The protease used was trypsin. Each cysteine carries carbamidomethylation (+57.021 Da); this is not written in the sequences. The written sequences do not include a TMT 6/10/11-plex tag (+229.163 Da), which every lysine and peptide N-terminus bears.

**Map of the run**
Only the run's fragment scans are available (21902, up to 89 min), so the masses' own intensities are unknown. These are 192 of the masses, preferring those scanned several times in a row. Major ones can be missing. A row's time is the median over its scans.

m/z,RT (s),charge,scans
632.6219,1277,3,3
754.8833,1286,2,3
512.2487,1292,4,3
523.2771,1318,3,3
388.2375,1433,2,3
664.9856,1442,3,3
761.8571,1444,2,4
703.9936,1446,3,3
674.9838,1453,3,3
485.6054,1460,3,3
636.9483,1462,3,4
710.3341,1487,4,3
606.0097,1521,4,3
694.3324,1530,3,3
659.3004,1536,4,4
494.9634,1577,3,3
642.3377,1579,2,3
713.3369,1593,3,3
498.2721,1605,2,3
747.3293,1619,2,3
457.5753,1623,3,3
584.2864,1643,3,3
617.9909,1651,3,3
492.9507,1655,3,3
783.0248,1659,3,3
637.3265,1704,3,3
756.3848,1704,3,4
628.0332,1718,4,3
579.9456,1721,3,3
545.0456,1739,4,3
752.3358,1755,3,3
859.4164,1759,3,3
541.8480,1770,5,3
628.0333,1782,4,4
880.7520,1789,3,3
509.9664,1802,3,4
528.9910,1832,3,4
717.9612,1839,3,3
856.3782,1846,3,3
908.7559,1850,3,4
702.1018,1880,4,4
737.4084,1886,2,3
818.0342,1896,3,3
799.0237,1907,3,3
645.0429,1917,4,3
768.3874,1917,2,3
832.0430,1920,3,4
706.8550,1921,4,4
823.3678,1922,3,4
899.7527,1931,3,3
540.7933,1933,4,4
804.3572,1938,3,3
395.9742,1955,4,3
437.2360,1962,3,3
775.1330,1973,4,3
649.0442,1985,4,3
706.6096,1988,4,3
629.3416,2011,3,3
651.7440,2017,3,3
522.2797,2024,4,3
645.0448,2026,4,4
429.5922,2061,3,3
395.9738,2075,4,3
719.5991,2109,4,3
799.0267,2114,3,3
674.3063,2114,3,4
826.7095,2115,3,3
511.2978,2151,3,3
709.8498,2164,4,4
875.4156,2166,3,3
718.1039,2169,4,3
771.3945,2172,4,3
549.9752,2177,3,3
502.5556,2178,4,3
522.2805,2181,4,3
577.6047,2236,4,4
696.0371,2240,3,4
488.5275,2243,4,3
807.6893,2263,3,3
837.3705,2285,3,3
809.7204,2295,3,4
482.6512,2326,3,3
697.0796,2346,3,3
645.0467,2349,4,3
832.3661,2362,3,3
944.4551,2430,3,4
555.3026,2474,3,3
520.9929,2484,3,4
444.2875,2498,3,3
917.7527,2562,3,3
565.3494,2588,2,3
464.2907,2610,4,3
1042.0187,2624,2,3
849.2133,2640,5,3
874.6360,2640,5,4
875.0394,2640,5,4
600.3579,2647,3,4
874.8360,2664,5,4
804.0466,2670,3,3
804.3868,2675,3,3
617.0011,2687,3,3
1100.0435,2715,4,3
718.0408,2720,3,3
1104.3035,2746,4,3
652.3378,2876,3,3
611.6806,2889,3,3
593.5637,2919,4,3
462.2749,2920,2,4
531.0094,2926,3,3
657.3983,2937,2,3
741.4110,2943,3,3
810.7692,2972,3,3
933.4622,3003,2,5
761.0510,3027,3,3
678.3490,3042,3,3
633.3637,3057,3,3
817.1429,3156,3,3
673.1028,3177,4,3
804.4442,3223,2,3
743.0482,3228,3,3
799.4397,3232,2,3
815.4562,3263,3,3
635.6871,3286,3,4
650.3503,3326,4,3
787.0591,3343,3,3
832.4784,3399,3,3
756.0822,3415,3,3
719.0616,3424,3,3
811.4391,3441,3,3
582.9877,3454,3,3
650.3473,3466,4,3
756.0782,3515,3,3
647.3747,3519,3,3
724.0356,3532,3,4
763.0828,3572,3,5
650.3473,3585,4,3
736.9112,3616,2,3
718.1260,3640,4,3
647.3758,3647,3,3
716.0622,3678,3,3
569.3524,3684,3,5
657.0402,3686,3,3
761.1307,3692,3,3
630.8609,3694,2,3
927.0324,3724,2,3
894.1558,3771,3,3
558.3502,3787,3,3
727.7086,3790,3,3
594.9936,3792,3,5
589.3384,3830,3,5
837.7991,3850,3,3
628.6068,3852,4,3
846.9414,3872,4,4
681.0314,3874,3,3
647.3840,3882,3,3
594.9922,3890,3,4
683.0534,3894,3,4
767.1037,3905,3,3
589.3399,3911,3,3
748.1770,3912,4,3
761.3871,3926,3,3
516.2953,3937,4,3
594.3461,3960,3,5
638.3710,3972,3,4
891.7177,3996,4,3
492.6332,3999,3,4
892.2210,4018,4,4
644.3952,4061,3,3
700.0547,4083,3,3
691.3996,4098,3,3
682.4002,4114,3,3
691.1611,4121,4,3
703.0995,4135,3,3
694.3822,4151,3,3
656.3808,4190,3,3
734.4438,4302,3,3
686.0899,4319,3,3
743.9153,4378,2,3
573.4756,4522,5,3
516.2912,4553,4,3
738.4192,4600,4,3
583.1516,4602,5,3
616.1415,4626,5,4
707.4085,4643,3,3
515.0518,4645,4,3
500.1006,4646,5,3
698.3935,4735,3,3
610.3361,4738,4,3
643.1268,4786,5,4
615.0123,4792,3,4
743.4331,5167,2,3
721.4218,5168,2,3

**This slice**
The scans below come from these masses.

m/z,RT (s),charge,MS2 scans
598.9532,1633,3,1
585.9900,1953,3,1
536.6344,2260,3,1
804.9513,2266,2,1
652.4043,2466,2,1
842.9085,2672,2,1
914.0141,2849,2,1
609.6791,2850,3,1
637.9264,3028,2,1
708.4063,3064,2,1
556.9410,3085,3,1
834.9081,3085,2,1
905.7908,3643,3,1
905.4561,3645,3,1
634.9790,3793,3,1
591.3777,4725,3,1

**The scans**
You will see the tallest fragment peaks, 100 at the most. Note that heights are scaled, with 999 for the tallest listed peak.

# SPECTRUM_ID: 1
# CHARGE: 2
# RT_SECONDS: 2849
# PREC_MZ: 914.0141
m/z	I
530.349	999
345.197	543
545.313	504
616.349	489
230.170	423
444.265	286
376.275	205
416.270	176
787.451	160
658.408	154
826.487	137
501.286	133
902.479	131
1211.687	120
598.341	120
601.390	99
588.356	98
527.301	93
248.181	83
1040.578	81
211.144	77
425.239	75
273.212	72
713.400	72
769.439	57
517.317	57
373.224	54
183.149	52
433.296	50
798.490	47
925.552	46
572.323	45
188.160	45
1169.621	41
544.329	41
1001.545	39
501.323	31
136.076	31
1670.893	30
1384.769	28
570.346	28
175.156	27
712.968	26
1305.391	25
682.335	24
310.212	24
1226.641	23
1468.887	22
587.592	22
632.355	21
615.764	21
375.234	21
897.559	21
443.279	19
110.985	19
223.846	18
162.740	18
Ion assignments:
  376.275 y1
  433.296 y2
  530.349 y3
  601.390 y4
  658.408 y5
  787.451 y6
  902.479 y7
  1001.545 y8
  1211.687 y10
  345.197 b1
  444.265 b2
  545.313 b3
  616.349 b4
  713.400 b5
  826.487 b6
  925.552 b7
  1040.578 b8
  1169.621 b9
  1226.641 b10
  769.439 y6-H2O
  527.301 b3-H2O
  598.341 b4-H2O
  416.270 a2
  517.317 a3
  588.356 a4
  798.490 a6
  897.559 a7
  183.149 int(PL-CO)
  211.144 int(PL)
  310.212 int(PLV)
  425.239 int(PLVD)
  230.170 intact tag
Call: DVTAPLVDEGAPGK - 0.99

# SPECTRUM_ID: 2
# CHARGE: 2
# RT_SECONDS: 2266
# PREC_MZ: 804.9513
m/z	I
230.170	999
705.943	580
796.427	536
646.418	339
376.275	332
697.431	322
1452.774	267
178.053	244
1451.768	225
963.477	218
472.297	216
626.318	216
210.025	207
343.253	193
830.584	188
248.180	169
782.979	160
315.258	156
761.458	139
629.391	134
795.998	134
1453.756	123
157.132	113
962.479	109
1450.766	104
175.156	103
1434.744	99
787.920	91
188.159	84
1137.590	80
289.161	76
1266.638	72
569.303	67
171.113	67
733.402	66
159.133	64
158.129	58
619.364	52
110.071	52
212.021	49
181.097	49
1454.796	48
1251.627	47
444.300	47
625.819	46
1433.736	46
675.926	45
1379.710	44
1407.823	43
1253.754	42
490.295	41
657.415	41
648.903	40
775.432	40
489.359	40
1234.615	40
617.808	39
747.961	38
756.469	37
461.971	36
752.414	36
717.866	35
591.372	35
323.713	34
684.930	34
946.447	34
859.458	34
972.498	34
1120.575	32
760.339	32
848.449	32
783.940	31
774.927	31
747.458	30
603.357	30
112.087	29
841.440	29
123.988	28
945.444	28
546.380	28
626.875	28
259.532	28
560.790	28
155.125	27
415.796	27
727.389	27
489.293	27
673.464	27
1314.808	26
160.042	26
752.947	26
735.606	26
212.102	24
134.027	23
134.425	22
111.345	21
Ion assignments:
  376.275 y1
  646.418 y3
  343.253 b1
  472.297 b2
  619.364 b3
  733.402 b4
  962.479 b6
  629.391 y3-NH3
  972.498 y6-NH3
  945.444 b6-NH3
  315.258 a1
  444.300 a2
  591.372 a3
  112.087 imm R-NH3
  230.170 intact tag
  946.447 b6-NH3 13C
  963.477 b6 13C
Call: LEFNNDNRK as its M+1 isotope - 0.90; else LEFNN(+0.98)DNRK - 0.10
The extra dalton could be deamidation or an isotope peak.

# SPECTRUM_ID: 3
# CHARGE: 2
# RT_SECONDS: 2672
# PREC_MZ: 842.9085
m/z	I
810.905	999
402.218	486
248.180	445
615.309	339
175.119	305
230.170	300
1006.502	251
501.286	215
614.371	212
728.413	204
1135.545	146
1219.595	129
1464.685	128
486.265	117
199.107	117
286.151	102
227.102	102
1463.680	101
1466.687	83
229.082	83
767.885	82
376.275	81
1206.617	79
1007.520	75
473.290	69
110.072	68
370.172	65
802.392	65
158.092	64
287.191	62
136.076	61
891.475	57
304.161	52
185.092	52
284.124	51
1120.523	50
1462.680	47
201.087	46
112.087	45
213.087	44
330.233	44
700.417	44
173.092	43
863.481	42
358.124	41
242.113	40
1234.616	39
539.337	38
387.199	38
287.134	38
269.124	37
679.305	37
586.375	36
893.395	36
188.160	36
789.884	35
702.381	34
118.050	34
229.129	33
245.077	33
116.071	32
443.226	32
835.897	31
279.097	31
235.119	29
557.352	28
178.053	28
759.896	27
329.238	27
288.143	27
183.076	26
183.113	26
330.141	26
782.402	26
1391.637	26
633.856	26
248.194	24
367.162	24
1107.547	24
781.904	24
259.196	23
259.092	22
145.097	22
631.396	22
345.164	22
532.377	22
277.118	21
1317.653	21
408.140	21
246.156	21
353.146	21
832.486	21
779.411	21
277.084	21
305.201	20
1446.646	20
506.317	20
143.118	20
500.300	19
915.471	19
Ion assignments:
  175.119 y1
  304.161 y2
  679.305 y5
  287.191 b1
  402.218 b2
  501.286 b3
  614.371 b4
  728.413 b5
  891.475 b6
  1006.502 b7
  1135.545 b8
  1234.616 b9
  158.092 y1-NH3
  286.151 y2-H2O
  287.134 y2-NH3
  387.199 y3-CH4SO
  486.265 y4-CH4SO
  615.309 y5-CH4SO
  893.395 y7-CH4SO
  1120.523 y9-CH4SO
  1219.595 y10-CH4SO
  1317.653 b10-CH4SO
  259.196 a1
  473.290 a3
  586.375 a4
  700.417 a5
  863.481 a6
  1107.547 a8
  1206.617 a9
  810.905 precursor-CH4SO++
  408.140 int(YDE)
  112.087 imm R-NH3
  136.076 imm Y
  230.170 intact tag
Call: GDVLNYDEVM(+15.99)ER - 0.99

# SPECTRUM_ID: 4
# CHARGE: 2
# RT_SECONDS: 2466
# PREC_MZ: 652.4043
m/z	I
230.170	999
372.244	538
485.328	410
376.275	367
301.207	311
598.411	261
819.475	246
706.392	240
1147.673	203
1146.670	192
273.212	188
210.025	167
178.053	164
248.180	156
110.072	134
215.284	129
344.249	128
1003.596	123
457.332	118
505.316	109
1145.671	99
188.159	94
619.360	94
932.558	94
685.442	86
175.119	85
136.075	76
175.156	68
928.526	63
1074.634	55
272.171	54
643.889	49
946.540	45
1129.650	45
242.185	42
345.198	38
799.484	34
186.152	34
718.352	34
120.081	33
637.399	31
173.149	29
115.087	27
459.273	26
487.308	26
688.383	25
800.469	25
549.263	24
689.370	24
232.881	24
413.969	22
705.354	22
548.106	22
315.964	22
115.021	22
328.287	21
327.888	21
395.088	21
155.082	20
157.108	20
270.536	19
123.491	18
Ion assignments:
  376.275 y1
  505.316 y2
  619.360 y3
  706.392 y4
  819.475 y5
  932.558 y6
  1003.596 y7
  301.207 b1
  372.244 b2
  485.328 b3
  598.411 b4
  685.442 b5
  799.484 b6
  928.526 b7
  487.308 y2-H2O
  688.383 y4-H2O
  689.370 y4-NH3
  273.212 a1
  344.249 a2
  457.332 a3
  643.889 precursor-NH3++
  230.170 intact tag
Call: AAILSNEK - 0.99

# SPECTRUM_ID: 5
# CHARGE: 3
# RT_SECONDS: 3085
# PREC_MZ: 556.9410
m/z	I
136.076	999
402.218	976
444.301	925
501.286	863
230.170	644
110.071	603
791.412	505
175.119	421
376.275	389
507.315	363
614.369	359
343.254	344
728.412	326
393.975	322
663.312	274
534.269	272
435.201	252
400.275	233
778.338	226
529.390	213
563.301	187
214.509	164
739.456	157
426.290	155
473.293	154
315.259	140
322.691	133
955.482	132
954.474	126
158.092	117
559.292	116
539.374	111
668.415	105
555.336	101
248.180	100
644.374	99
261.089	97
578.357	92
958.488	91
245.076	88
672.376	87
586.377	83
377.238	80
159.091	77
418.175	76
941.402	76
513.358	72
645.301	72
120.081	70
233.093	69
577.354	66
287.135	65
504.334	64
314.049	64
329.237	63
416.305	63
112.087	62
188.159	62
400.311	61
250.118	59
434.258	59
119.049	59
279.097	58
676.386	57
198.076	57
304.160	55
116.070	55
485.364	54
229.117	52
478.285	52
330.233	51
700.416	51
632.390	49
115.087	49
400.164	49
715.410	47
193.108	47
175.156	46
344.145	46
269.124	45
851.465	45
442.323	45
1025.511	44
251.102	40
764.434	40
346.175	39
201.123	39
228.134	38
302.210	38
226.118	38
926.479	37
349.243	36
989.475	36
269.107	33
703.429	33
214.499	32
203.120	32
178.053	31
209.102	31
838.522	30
Compared with scan 3, this peptide measures about 16.00 Da lighter. The peaks in common include that scan's b2, b3, b4, b5, y1 and y2. Shifted by that mass: scan 3's y5 to 663.312.
Ion assignments:
  175.119 y1
  304.160 y2
  435.201 y3
  534.269 y4
  663.312 y5
  778.338 y6
  941.402 y7
  402.218 b2
  501.286 b3
  614.369 b4
  728.412 b5
  158.092 y1-NH3
  287.135 y2-NH3
  418.175 y3-NH3
  645.301 y5-H2O
  989.475 b7-NH3
  473.293 a3
  586.377 a4
  700.416 a5
  344.145 int(DEV)
  112.087 imm R-NH3
  136.076 imm Y
  230.170 intact tag
Call: GDVLNYDEVMER - 0.99

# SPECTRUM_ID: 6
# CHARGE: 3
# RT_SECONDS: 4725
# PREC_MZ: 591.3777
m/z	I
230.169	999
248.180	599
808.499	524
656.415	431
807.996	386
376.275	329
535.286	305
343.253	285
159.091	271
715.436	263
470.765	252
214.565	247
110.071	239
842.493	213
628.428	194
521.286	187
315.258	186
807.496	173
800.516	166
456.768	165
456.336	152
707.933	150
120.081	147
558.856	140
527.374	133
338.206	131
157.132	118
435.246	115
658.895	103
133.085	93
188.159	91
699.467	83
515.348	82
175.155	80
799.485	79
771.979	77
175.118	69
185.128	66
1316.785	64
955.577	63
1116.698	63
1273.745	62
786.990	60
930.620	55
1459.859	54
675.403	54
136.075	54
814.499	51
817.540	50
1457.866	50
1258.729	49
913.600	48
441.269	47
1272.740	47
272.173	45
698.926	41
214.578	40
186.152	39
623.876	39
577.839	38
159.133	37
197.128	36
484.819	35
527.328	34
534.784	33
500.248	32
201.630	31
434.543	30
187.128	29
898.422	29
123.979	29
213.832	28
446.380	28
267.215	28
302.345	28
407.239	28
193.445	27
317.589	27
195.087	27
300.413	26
Ion assignments:
  376.275 y1
  817.540 y5
  930.620 y6
  1116.698 y7
  558.856 y7++
  1316.785 y9
  658.895 y9++
  715.436 y10++
  343.253 b1
  456.336 b2
  527.374 b3
  656.415 b4
  842.493 b5
  955.577 b6
  698.926 b10++
  515.348 y2-NH3
  628.428 y3-NH3
  699.467 y4-NH3
  800.516 y5-NH3
  913.600 y6-NH3
  315.258 a1
  814.499 a5
  500.248 int(LAEW)
  159.091 imm W
  230.169 intact tag
Call: ILAEWLTALRK - 0.99

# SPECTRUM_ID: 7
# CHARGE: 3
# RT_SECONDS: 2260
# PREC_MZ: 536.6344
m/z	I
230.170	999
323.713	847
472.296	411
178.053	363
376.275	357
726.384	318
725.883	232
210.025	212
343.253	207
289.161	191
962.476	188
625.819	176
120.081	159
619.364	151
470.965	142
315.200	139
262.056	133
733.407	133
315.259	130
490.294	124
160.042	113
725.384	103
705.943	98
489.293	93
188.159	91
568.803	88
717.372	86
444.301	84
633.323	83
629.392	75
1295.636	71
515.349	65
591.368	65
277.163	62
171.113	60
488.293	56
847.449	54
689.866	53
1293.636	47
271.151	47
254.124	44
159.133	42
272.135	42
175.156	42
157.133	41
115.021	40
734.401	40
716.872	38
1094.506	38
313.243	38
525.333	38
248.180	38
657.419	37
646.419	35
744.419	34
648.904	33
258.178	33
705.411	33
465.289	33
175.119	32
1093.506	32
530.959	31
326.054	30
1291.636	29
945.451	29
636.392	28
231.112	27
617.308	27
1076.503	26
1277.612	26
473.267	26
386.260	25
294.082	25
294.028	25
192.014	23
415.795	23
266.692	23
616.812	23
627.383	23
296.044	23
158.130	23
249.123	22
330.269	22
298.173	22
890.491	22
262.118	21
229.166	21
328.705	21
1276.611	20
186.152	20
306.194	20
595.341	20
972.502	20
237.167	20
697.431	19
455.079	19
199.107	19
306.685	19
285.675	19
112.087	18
Ion assignments:
  376.275 y1
  266.692 y2++
  646.419 y3
  323.713 y3++
  568.803 y7++
  633.323 y8++
  343.253 b1
  472.296 b2
  619.364 b3
  733.407 b4
  847.449 b5
  962.476 b6
  616.812 b8++
  515.349 y2-NH3
  258.178 y2-NH3++
  629.392 y3-NH3
  315.200 y3-NH3++
  744.419 y4-NH3
  972.502 y6-NH3
  945.451 b6-NH3
  315.259 a1
  444.301 a2
  591.368 a3
  705.411 a4
  530.959 precursor-NH3+++
  112.087 imm R-NH3
  120.081 imm F
  230.170 intact tag
  617.308 b8++ 13C
Call: LEFNNDNRK - 0.99

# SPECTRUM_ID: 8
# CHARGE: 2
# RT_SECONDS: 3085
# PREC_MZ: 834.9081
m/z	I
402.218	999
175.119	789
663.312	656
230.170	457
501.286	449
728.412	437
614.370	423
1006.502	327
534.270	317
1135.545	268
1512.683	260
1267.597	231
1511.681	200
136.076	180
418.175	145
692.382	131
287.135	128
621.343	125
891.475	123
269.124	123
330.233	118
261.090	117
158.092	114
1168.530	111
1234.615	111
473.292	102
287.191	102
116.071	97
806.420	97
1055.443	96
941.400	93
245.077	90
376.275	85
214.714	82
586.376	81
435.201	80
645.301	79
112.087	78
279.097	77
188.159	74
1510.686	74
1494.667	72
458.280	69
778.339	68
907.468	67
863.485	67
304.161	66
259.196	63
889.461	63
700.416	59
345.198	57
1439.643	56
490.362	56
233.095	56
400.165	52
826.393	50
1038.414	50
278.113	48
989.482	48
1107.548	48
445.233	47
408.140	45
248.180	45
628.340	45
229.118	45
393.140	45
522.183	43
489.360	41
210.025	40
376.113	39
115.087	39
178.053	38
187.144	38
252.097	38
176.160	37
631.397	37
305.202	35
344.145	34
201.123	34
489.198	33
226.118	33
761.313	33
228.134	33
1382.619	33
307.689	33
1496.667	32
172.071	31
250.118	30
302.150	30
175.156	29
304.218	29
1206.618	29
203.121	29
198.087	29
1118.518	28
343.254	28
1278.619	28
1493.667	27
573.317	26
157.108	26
Same neutral mass as scan 5, in a different charge state and at about the same time. Recurring here: scan 5's b5, y1, y2, y3, y4, y5, y6 and y7.
Ion assignments:
  175.119 y1
  304.161 y2
  435.201 y3
  534.270 y4
  663.312 y5
  778.339 y6
  941.400 y7
  1055.443 y8
  1168.530 y9
  1267.597 y10
  1382.619 y11
  287.191 b1
  402.218 b2
  501.286 b3
  614.370 b4
  728.412 b5
  891.475 b6
  1006.502 b7
  1135.545 b8
  1234.615 b9
  157.108 y1-H2O
  158.092 y1-NH3
  287.135 y2-NH3
  418.175 y3-NH3
  645.301 y5-H2O
  761.313 y6-NH3
  1038.414 y8-NH3
  989.482 b7-NH3
  1118.518 b8-NH3
  259.196 a1
  473.292 a3
  586.376 a4
  700.416 a5
  863.485 a6
  1107.548 a8
  1206.618 a9
  826.393 precursor-NH3++
  201.123 int(EV-CO)
  228.134 int(LN)
  229.118 int(EV)
  233.095 int(ME-CO)
  245.077 int(DE)
  250.118 int(NY-CO)
  261.090 int(ME)
  278.113 int(NY)
  279.097 int(YD)
  344.145 int(DEV)
  393.140 int(NYD)
  408.140 int(YDE)
  489.198 int(EVME)
  522.183 int(NYDE)
  112.087 imm R-NH3
  136.076 imm Y
  230.170 intact tag
Call: GDVLNYDEVMER - 0.99

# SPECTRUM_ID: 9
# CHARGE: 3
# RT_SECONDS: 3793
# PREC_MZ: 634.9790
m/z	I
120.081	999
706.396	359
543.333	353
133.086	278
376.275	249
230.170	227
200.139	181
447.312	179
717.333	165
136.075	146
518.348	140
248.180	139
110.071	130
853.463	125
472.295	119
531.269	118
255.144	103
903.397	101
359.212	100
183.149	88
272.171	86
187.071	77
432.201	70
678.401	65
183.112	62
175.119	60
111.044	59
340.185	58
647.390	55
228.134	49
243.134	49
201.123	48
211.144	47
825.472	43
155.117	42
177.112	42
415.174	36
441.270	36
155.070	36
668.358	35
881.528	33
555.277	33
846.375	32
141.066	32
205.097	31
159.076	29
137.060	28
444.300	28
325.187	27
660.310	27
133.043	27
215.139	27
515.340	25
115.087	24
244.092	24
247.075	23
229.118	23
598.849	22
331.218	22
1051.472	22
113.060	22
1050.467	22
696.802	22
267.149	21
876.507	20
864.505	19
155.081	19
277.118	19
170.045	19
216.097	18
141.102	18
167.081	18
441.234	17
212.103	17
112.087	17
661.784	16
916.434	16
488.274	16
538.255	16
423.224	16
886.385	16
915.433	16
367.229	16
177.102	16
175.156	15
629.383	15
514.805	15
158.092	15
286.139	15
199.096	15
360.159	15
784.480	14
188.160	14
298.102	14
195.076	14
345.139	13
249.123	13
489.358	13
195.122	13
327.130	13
Ion assignments:
  175.119 y1
  272.171 y2
  432.201 y3
  531.269 y4
  660.310 y5
  717.333 y6
  846.375 y7
  903.397 y8
  1050.467 y9
  359.212 b1
  472.295 b2
  543.333 b3
  706.396 b4
  853.463 b5
  158.092 y1-NH3
  255.144 y2-NH3
  415.174 y3-NH3
  331.218 a1
  444.300 a2
  515.340 a3
  678.401 a4
  825.472 a5
  159.076 int(GE-CO)
  177.102 int(FG-CO)
  187.071 int(GE)
  201.123 int(EV-CO)
  205.097 int(FG)
  229.118 int(EV)
  244.092 int(GEG)
  286.139 int(GEV)
  112.087 imm R-NH3
  120.081 imm F
  133.043 imm C(cam)
  136.075 imm Y
  230.170 intact tag
  1051.472 y9 13C
Call: EIAYFFGEGEVCPR - 0.99

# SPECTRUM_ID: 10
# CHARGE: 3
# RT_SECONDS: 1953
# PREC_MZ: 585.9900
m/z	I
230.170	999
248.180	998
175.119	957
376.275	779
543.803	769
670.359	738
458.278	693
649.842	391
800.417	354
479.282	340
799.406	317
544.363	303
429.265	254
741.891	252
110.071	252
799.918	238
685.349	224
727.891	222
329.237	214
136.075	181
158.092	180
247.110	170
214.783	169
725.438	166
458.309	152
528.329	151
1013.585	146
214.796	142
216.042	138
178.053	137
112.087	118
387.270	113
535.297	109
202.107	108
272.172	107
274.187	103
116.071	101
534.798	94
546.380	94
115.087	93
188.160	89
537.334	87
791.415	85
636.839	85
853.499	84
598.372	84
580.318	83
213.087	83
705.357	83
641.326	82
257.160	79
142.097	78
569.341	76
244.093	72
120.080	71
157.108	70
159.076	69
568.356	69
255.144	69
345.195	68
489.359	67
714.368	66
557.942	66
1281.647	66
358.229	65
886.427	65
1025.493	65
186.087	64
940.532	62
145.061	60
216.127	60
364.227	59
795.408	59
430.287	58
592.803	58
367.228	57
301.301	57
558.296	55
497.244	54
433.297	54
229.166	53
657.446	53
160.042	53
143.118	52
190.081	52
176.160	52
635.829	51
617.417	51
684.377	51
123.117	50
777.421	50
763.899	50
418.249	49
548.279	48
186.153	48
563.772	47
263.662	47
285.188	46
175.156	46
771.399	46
Ion assignments:
  175.119 y1
  274.187 y2
  387.270 y3
  458.309 y4
  479.282 y8++
  543.803 y9++
  714.368 y12++
  329.237 b1
  458.278 b2
  670.359 b4
  799.406 b5
  886.427 b6
  685.349 b10++
  741.891 b11++
  791.415 b12++
  157.108 y1-H2O
  158.092 y1-NH3
  257.160 y2-NH3
  569.341 y5-NH3
  725.438 y6-NH3
  853.499 y7-NH3
  940.532 y8-NH3
  534.798 y9-H2O++
  535.297 y9-NH3++
  592.803 y10-NH3++
  705.357 y12-H2O++
  430.287 a2
  580.318 precursor-NH3+++
  213.087 int(PD)
  112.087 imm R-NH3
  230.170 intact tag
Call: VEPDESQRQALVR - 0.99

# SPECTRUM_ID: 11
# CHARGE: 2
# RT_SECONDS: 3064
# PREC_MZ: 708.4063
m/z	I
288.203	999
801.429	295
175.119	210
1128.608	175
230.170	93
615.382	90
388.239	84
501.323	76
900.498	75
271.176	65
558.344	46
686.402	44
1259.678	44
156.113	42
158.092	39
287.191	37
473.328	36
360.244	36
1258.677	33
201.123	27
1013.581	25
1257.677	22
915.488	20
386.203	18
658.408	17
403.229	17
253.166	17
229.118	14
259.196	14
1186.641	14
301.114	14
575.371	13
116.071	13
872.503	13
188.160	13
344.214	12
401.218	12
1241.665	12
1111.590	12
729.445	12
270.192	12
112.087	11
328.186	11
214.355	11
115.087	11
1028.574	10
Ion assignments:
  175.119 y1
  288.203 y2
  403.229 y3
  615.382 y5
  915.488 y8
  1028.574 y9
  287.191 b1
  388.239 b2
  501.323 b3
  558.344 b4
  686.402 b5
  801.429 b6
  900.498 b7
  1013.581 b8
  1128.608 b9
  158.092 y1-NH3
  270.192 y2-H2O
  271.176 y2-NH3
  386.203 y3-NH3
  1111.590 b9-NH3
  259.196 a1
  360.244 a2
  473.328 a3
  658.408 a5
  872.503 a7
  201.123 int(ID-CO)
  229.118 int(ID)
  301.114 int(GQD)
  328.186 int(DVI)
  112.087 imm R-NH3
  230.170 intact tag
Call: GTLGQDVIDIR - 0.99

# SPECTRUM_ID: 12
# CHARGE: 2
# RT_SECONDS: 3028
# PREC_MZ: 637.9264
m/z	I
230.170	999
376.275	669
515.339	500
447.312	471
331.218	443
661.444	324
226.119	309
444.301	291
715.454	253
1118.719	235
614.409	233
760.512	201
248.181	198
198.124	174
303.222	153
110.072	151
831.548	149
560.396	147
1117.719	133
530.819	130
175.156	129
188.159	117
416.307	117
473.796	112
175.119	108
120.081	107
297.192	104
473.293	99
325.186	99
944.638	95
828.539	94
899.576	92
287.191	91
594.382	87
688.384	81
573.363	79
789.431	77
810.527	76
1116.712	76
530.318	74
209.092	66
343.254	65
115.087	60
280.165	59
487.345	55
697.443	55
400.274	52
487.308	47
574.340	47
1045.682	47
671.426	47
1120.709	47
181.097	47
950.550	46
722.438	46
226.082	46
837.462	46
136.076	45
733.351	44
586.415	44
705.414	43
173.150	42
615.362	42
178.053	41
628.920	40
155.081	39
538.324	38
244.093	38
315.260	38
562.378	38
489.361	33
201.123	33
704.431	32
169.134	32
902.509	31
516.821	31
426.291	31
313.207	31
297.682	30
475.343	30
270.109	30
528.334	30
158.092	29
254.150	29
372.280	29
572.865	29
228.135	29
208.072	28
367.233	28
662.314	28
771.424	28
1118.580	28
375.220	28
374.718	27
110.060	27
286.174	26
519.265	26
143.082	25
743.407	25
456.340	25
Ion assignments:
  376.275 y1
  447.312 y2
  560.396 y3
  661.444 y4
  760.512 y5
  831.548 y6
  944.638 y7
  331.218 b1
  444.301 b2
  515.339 b3
  614.409 b4
  715.454 b5
  828.539 b6
  899.576 b7
  426.291 b2-H2O
  697.443 b5-H2O
  810.527 b6-H2O
  303.222 a1
  416.307 a2
  487.345 a3
  586.415 a4
  628.920 precursor-H2O++
  201.123 int(VT)
  286.174 int(TLA)
  230.170 intact tag
Call: TLAVTLAK - 0.99

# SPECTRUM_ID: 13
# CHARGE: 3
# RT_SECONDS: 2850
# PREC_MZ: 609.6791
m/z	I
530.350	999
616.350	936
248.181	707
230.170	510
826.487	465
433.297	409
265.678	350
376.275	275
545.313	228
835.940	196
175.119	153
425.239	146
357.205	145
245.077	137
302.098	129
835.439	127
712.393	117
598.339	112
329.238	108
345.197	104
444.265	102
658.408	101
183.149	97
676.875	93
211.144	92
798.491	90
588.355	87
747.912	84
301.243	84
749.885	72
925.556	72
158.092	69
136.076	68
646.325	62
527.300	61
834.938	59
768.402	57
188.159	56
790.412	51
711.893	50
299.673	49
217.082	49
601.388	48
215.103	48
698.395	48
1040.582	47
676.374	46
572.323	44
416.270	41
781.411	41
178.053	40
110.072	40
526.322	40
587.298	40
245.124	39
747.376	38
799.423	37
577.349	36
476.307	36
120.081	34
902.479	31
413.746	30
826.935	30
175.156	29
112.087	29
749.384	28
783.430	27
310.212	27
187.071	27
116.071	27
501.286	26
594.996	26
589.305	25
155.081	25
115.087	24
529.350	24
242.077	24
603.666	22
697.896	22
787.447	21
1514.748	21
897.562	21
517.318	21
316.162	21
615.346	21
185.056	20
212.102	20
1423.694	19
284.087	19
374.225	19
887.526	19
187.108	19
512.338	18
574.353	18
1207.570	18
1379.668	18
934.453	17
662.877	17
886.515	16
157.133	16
Same neutral mass as scan 1, in a different charge state and at about the same time. Shared peaks include that scan's b8, y1, y2, y3, y4, y5, y6 and y7.
Ion assignments:
  376.275 y1
  433.297 y2
  530.350 y3
  265.678 y3++
  601.388 y4
  658.408 y5
  787.447 y6
  902.479 y7
  345.197 b1
  444.265 b2
  545.313 b3
  616.350 b4
  826.487 b6
  925.556 b7
  1040.582 b8
  512.338 y3-H2O
  527.300 b3-H2O
  598.339 b4-H2O
  416.270 a2
  517.318 a3
  588.355 a4
  798.491 a6
  897.562 a7
  155.081 int(PG)
  183.149 int(PL-CO)
  187.071 int(EG)
  187.108 int(VD-CO)
  211.144 int(PL)
  215.103 int(VD)
  217.082 int(DE-CO)
  245.077 int(DE)
  284.087 int(DEG-H2O)
  302.098 int(DEG)
  310.212 int(PLV)
  425.239 int(PLVD)
  230.170 intact tag
Call: DVTAPLVDEGAPGK - 0.99

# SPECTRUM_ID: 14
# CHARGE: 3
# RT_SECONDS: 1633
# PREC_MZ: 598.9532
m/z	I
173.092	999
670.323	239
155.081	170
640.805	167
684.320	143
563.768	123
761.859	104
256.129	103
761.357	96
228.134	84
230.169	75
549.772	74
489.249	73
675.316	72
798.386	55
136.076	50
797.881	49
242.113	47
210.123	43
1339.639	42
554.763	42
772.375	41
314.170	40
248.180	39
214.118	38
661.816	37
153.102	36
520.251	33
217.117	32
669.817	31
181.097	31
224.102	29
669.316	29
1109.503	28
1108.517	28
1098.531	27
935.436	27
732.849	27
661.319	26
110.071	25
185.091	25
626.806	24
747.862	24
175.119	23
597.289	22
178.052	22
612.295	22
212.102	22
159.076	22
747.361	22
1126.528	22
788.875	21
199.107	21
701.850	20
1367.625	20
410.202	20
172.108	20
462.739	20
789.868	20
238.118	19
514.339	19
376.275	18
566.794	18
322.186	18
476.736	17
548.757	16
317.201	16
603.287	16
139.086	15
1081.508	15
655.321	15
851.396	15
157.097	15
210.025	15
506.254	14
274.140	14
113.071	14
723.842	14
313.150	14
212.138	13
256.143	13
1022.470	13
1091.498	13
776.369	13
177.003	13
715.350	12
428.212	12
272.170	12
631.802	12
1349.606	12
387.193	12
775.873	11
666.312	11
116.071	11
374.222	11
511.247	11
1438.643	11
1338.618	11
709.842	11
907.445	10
Ion assignments:
  173.092 y2
  274.140 y3
  428.212 y5
  669.316 y8
  317.201 b1
  374.222 b2
  489.249 b3
  476.736 b7++
  520.251 b8++
  1126.528 b9
  563.768 b9++
  612.295 b10++
  640.805 b11++
  1367.625 b12
  684.320 b12++
  732.849 b13++
  761.357 b14++
  155.081 y2-H2O
  256.129 y3-H2O
  313.150 y4-H2O
  410.202 y5-H2O
  314.170 b4-H2O++
  715.350 b5-NH3
  772.375 b6-NH3
  935.436 b7-NH3
  1022.470 b8-NH3
  511.247 b8-H2O++
  1108.517 b9-H2O
  1109.503 b9-NH3
  554.763 b9-H2O++
  603.287 b10-H2O++
  631.802 b11-H2O++
  675.316 b12-H2O++
  723.842 b13-H2O++
  851.396 b16-H2O++
  1098.531 a9
  1339.639 a12
  157.097 int(SP-CO)
  159.076 int(GT)
  181.097 int(TP-H2O)
  185.091 int(SP)
  199.107 int(TP)
  224.102 int(SPG-H2O)
  242.113 int(SPG)
  136.076 imm Y
  230.169 intact tag
  761.859 b14++ 13C
Call: SGDRSGYSSPGSPGTPG - 0.99

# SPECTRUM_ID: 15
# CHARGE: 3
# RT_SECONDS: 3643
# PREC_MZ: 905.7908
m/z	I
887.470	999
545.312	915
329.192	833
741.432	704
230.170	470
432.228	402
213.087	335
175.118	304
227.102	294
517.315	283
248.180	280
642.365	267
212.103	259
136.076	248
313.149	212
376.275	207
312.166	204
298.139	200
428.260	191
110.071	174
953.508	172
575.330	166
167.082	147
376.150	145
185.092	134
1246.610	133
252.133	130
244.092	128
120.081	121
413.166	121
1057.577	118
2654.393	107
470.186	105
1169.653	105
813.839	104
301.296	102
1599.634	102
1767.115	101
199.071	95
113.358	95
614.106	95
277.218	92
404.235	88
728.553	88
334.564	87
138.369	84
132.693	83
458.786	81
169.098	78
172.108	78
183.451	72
Ion assignments:
  175.118 y1
  329.192 y3
  428.260 y4
  575.330 y5
  887.470 y8
  1057.577 y10
  432.228 b2
  545.312 b3
  642.365 b4
  741.432 b5
  953.508 b7
  312.166 y3-NH3
  404.235 a2
  517.315 a3
  185.092 int(PD-CO)
  212.103 int(PN)
  213.087 int(PD)
  227.102 int(EP)
  244.092 int(ADG)
  298.139 int(PEA)
  313.149 int(PNT)
  376.150 int(PDY)
  413.166 int(PEAD)
  470.186 int(PEADG)
  120.081 imm F
  136.076 imm Y
  230.170 intact tag
Call: DSIPVPDYEPEADGIPNTFVPGR as its M+1 isotope - 0.99

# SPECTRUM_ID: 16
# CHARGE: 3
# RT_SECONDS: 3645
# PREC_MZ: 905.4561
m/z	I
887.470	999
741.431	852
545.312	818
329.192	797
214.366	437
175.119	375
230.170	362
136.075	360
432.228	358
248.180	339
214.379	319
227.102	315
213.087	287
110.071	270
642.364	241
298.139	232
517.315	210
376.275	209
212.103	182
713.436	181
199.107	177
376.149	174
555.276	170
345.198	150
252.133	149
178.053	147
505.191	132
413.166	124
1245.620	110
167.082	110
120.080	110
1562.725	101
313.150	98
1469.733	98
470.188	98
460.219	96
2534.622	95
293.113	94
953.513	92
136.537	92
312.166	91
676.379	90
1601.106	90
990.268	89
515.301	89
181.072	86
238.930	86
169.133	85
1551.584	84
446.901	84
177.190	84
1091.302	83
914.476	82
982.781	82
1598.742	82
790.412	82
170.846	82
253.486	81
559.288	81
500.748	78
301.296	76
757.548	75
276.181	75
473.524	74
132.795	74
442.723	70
Ion assignments:
  175.119 y1
  329.192 y3
  676.379 y6
  790.412 y7
  887.470 y8
  1469.733 y14
  345.198 b1
  432.228 b2
  545.312 b3
  642.364 b4
  741.431 b5
  953.513 b7
  1245.620 b9
  312.166 y3-NH3
  517.315 a3
  713.436 a5
  199.107 int(EP-CO)
  212.103 int(PN)
  213.087 int(PD)
  227.102 int(EP)
  293.113 int(YE)
  298.139 int(PEA)
  313.150 int(PNT)
  376.149 int(PDY)
  413.166 int(PEAD)
  460.219 int(PNTF)
  470.188 int(PEADG)
  505.191 int(PDYE)
  559.288 int(PNTFV)
  120.080 imm F
  136.075 imm Y
  230.170 intact tag
Call: DSIPVPDYEPEADGIPNTFVPGR - 0.99

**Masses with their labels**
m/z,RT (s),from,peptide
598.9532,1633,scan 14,SGDRSGYSSPGSPGTPG
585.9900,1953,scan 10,VEPDESQRQALVR
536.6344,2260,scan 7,LEFNNDNRK
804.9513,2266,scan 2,LEFNNDNRK as its M+1 isotope
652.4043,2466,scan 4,AAILSNEK
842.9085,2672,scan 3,GDVLNYDEVM(+15.99)ER
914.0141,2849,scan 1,DVTAPLVDEGAPGK
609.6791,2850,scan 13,DVTAPLVDEGAPGK
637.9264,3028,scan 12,TLAVTLAK
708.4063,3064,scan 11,GTLGQDVIDIR
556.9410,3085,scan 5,GDVLNYDEVMER
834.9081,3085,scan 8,GDVLNYDEVMER
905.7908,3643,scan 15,DSIPVPDYEPEADGIPNTFVPGR as its M+1 isotope
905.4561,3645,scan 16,DSIPVPDYEPEADGIPNTFVPGR
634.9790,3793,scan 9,EIAYFFGEGEVCPR
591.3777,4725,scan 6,ILAEWLTALRK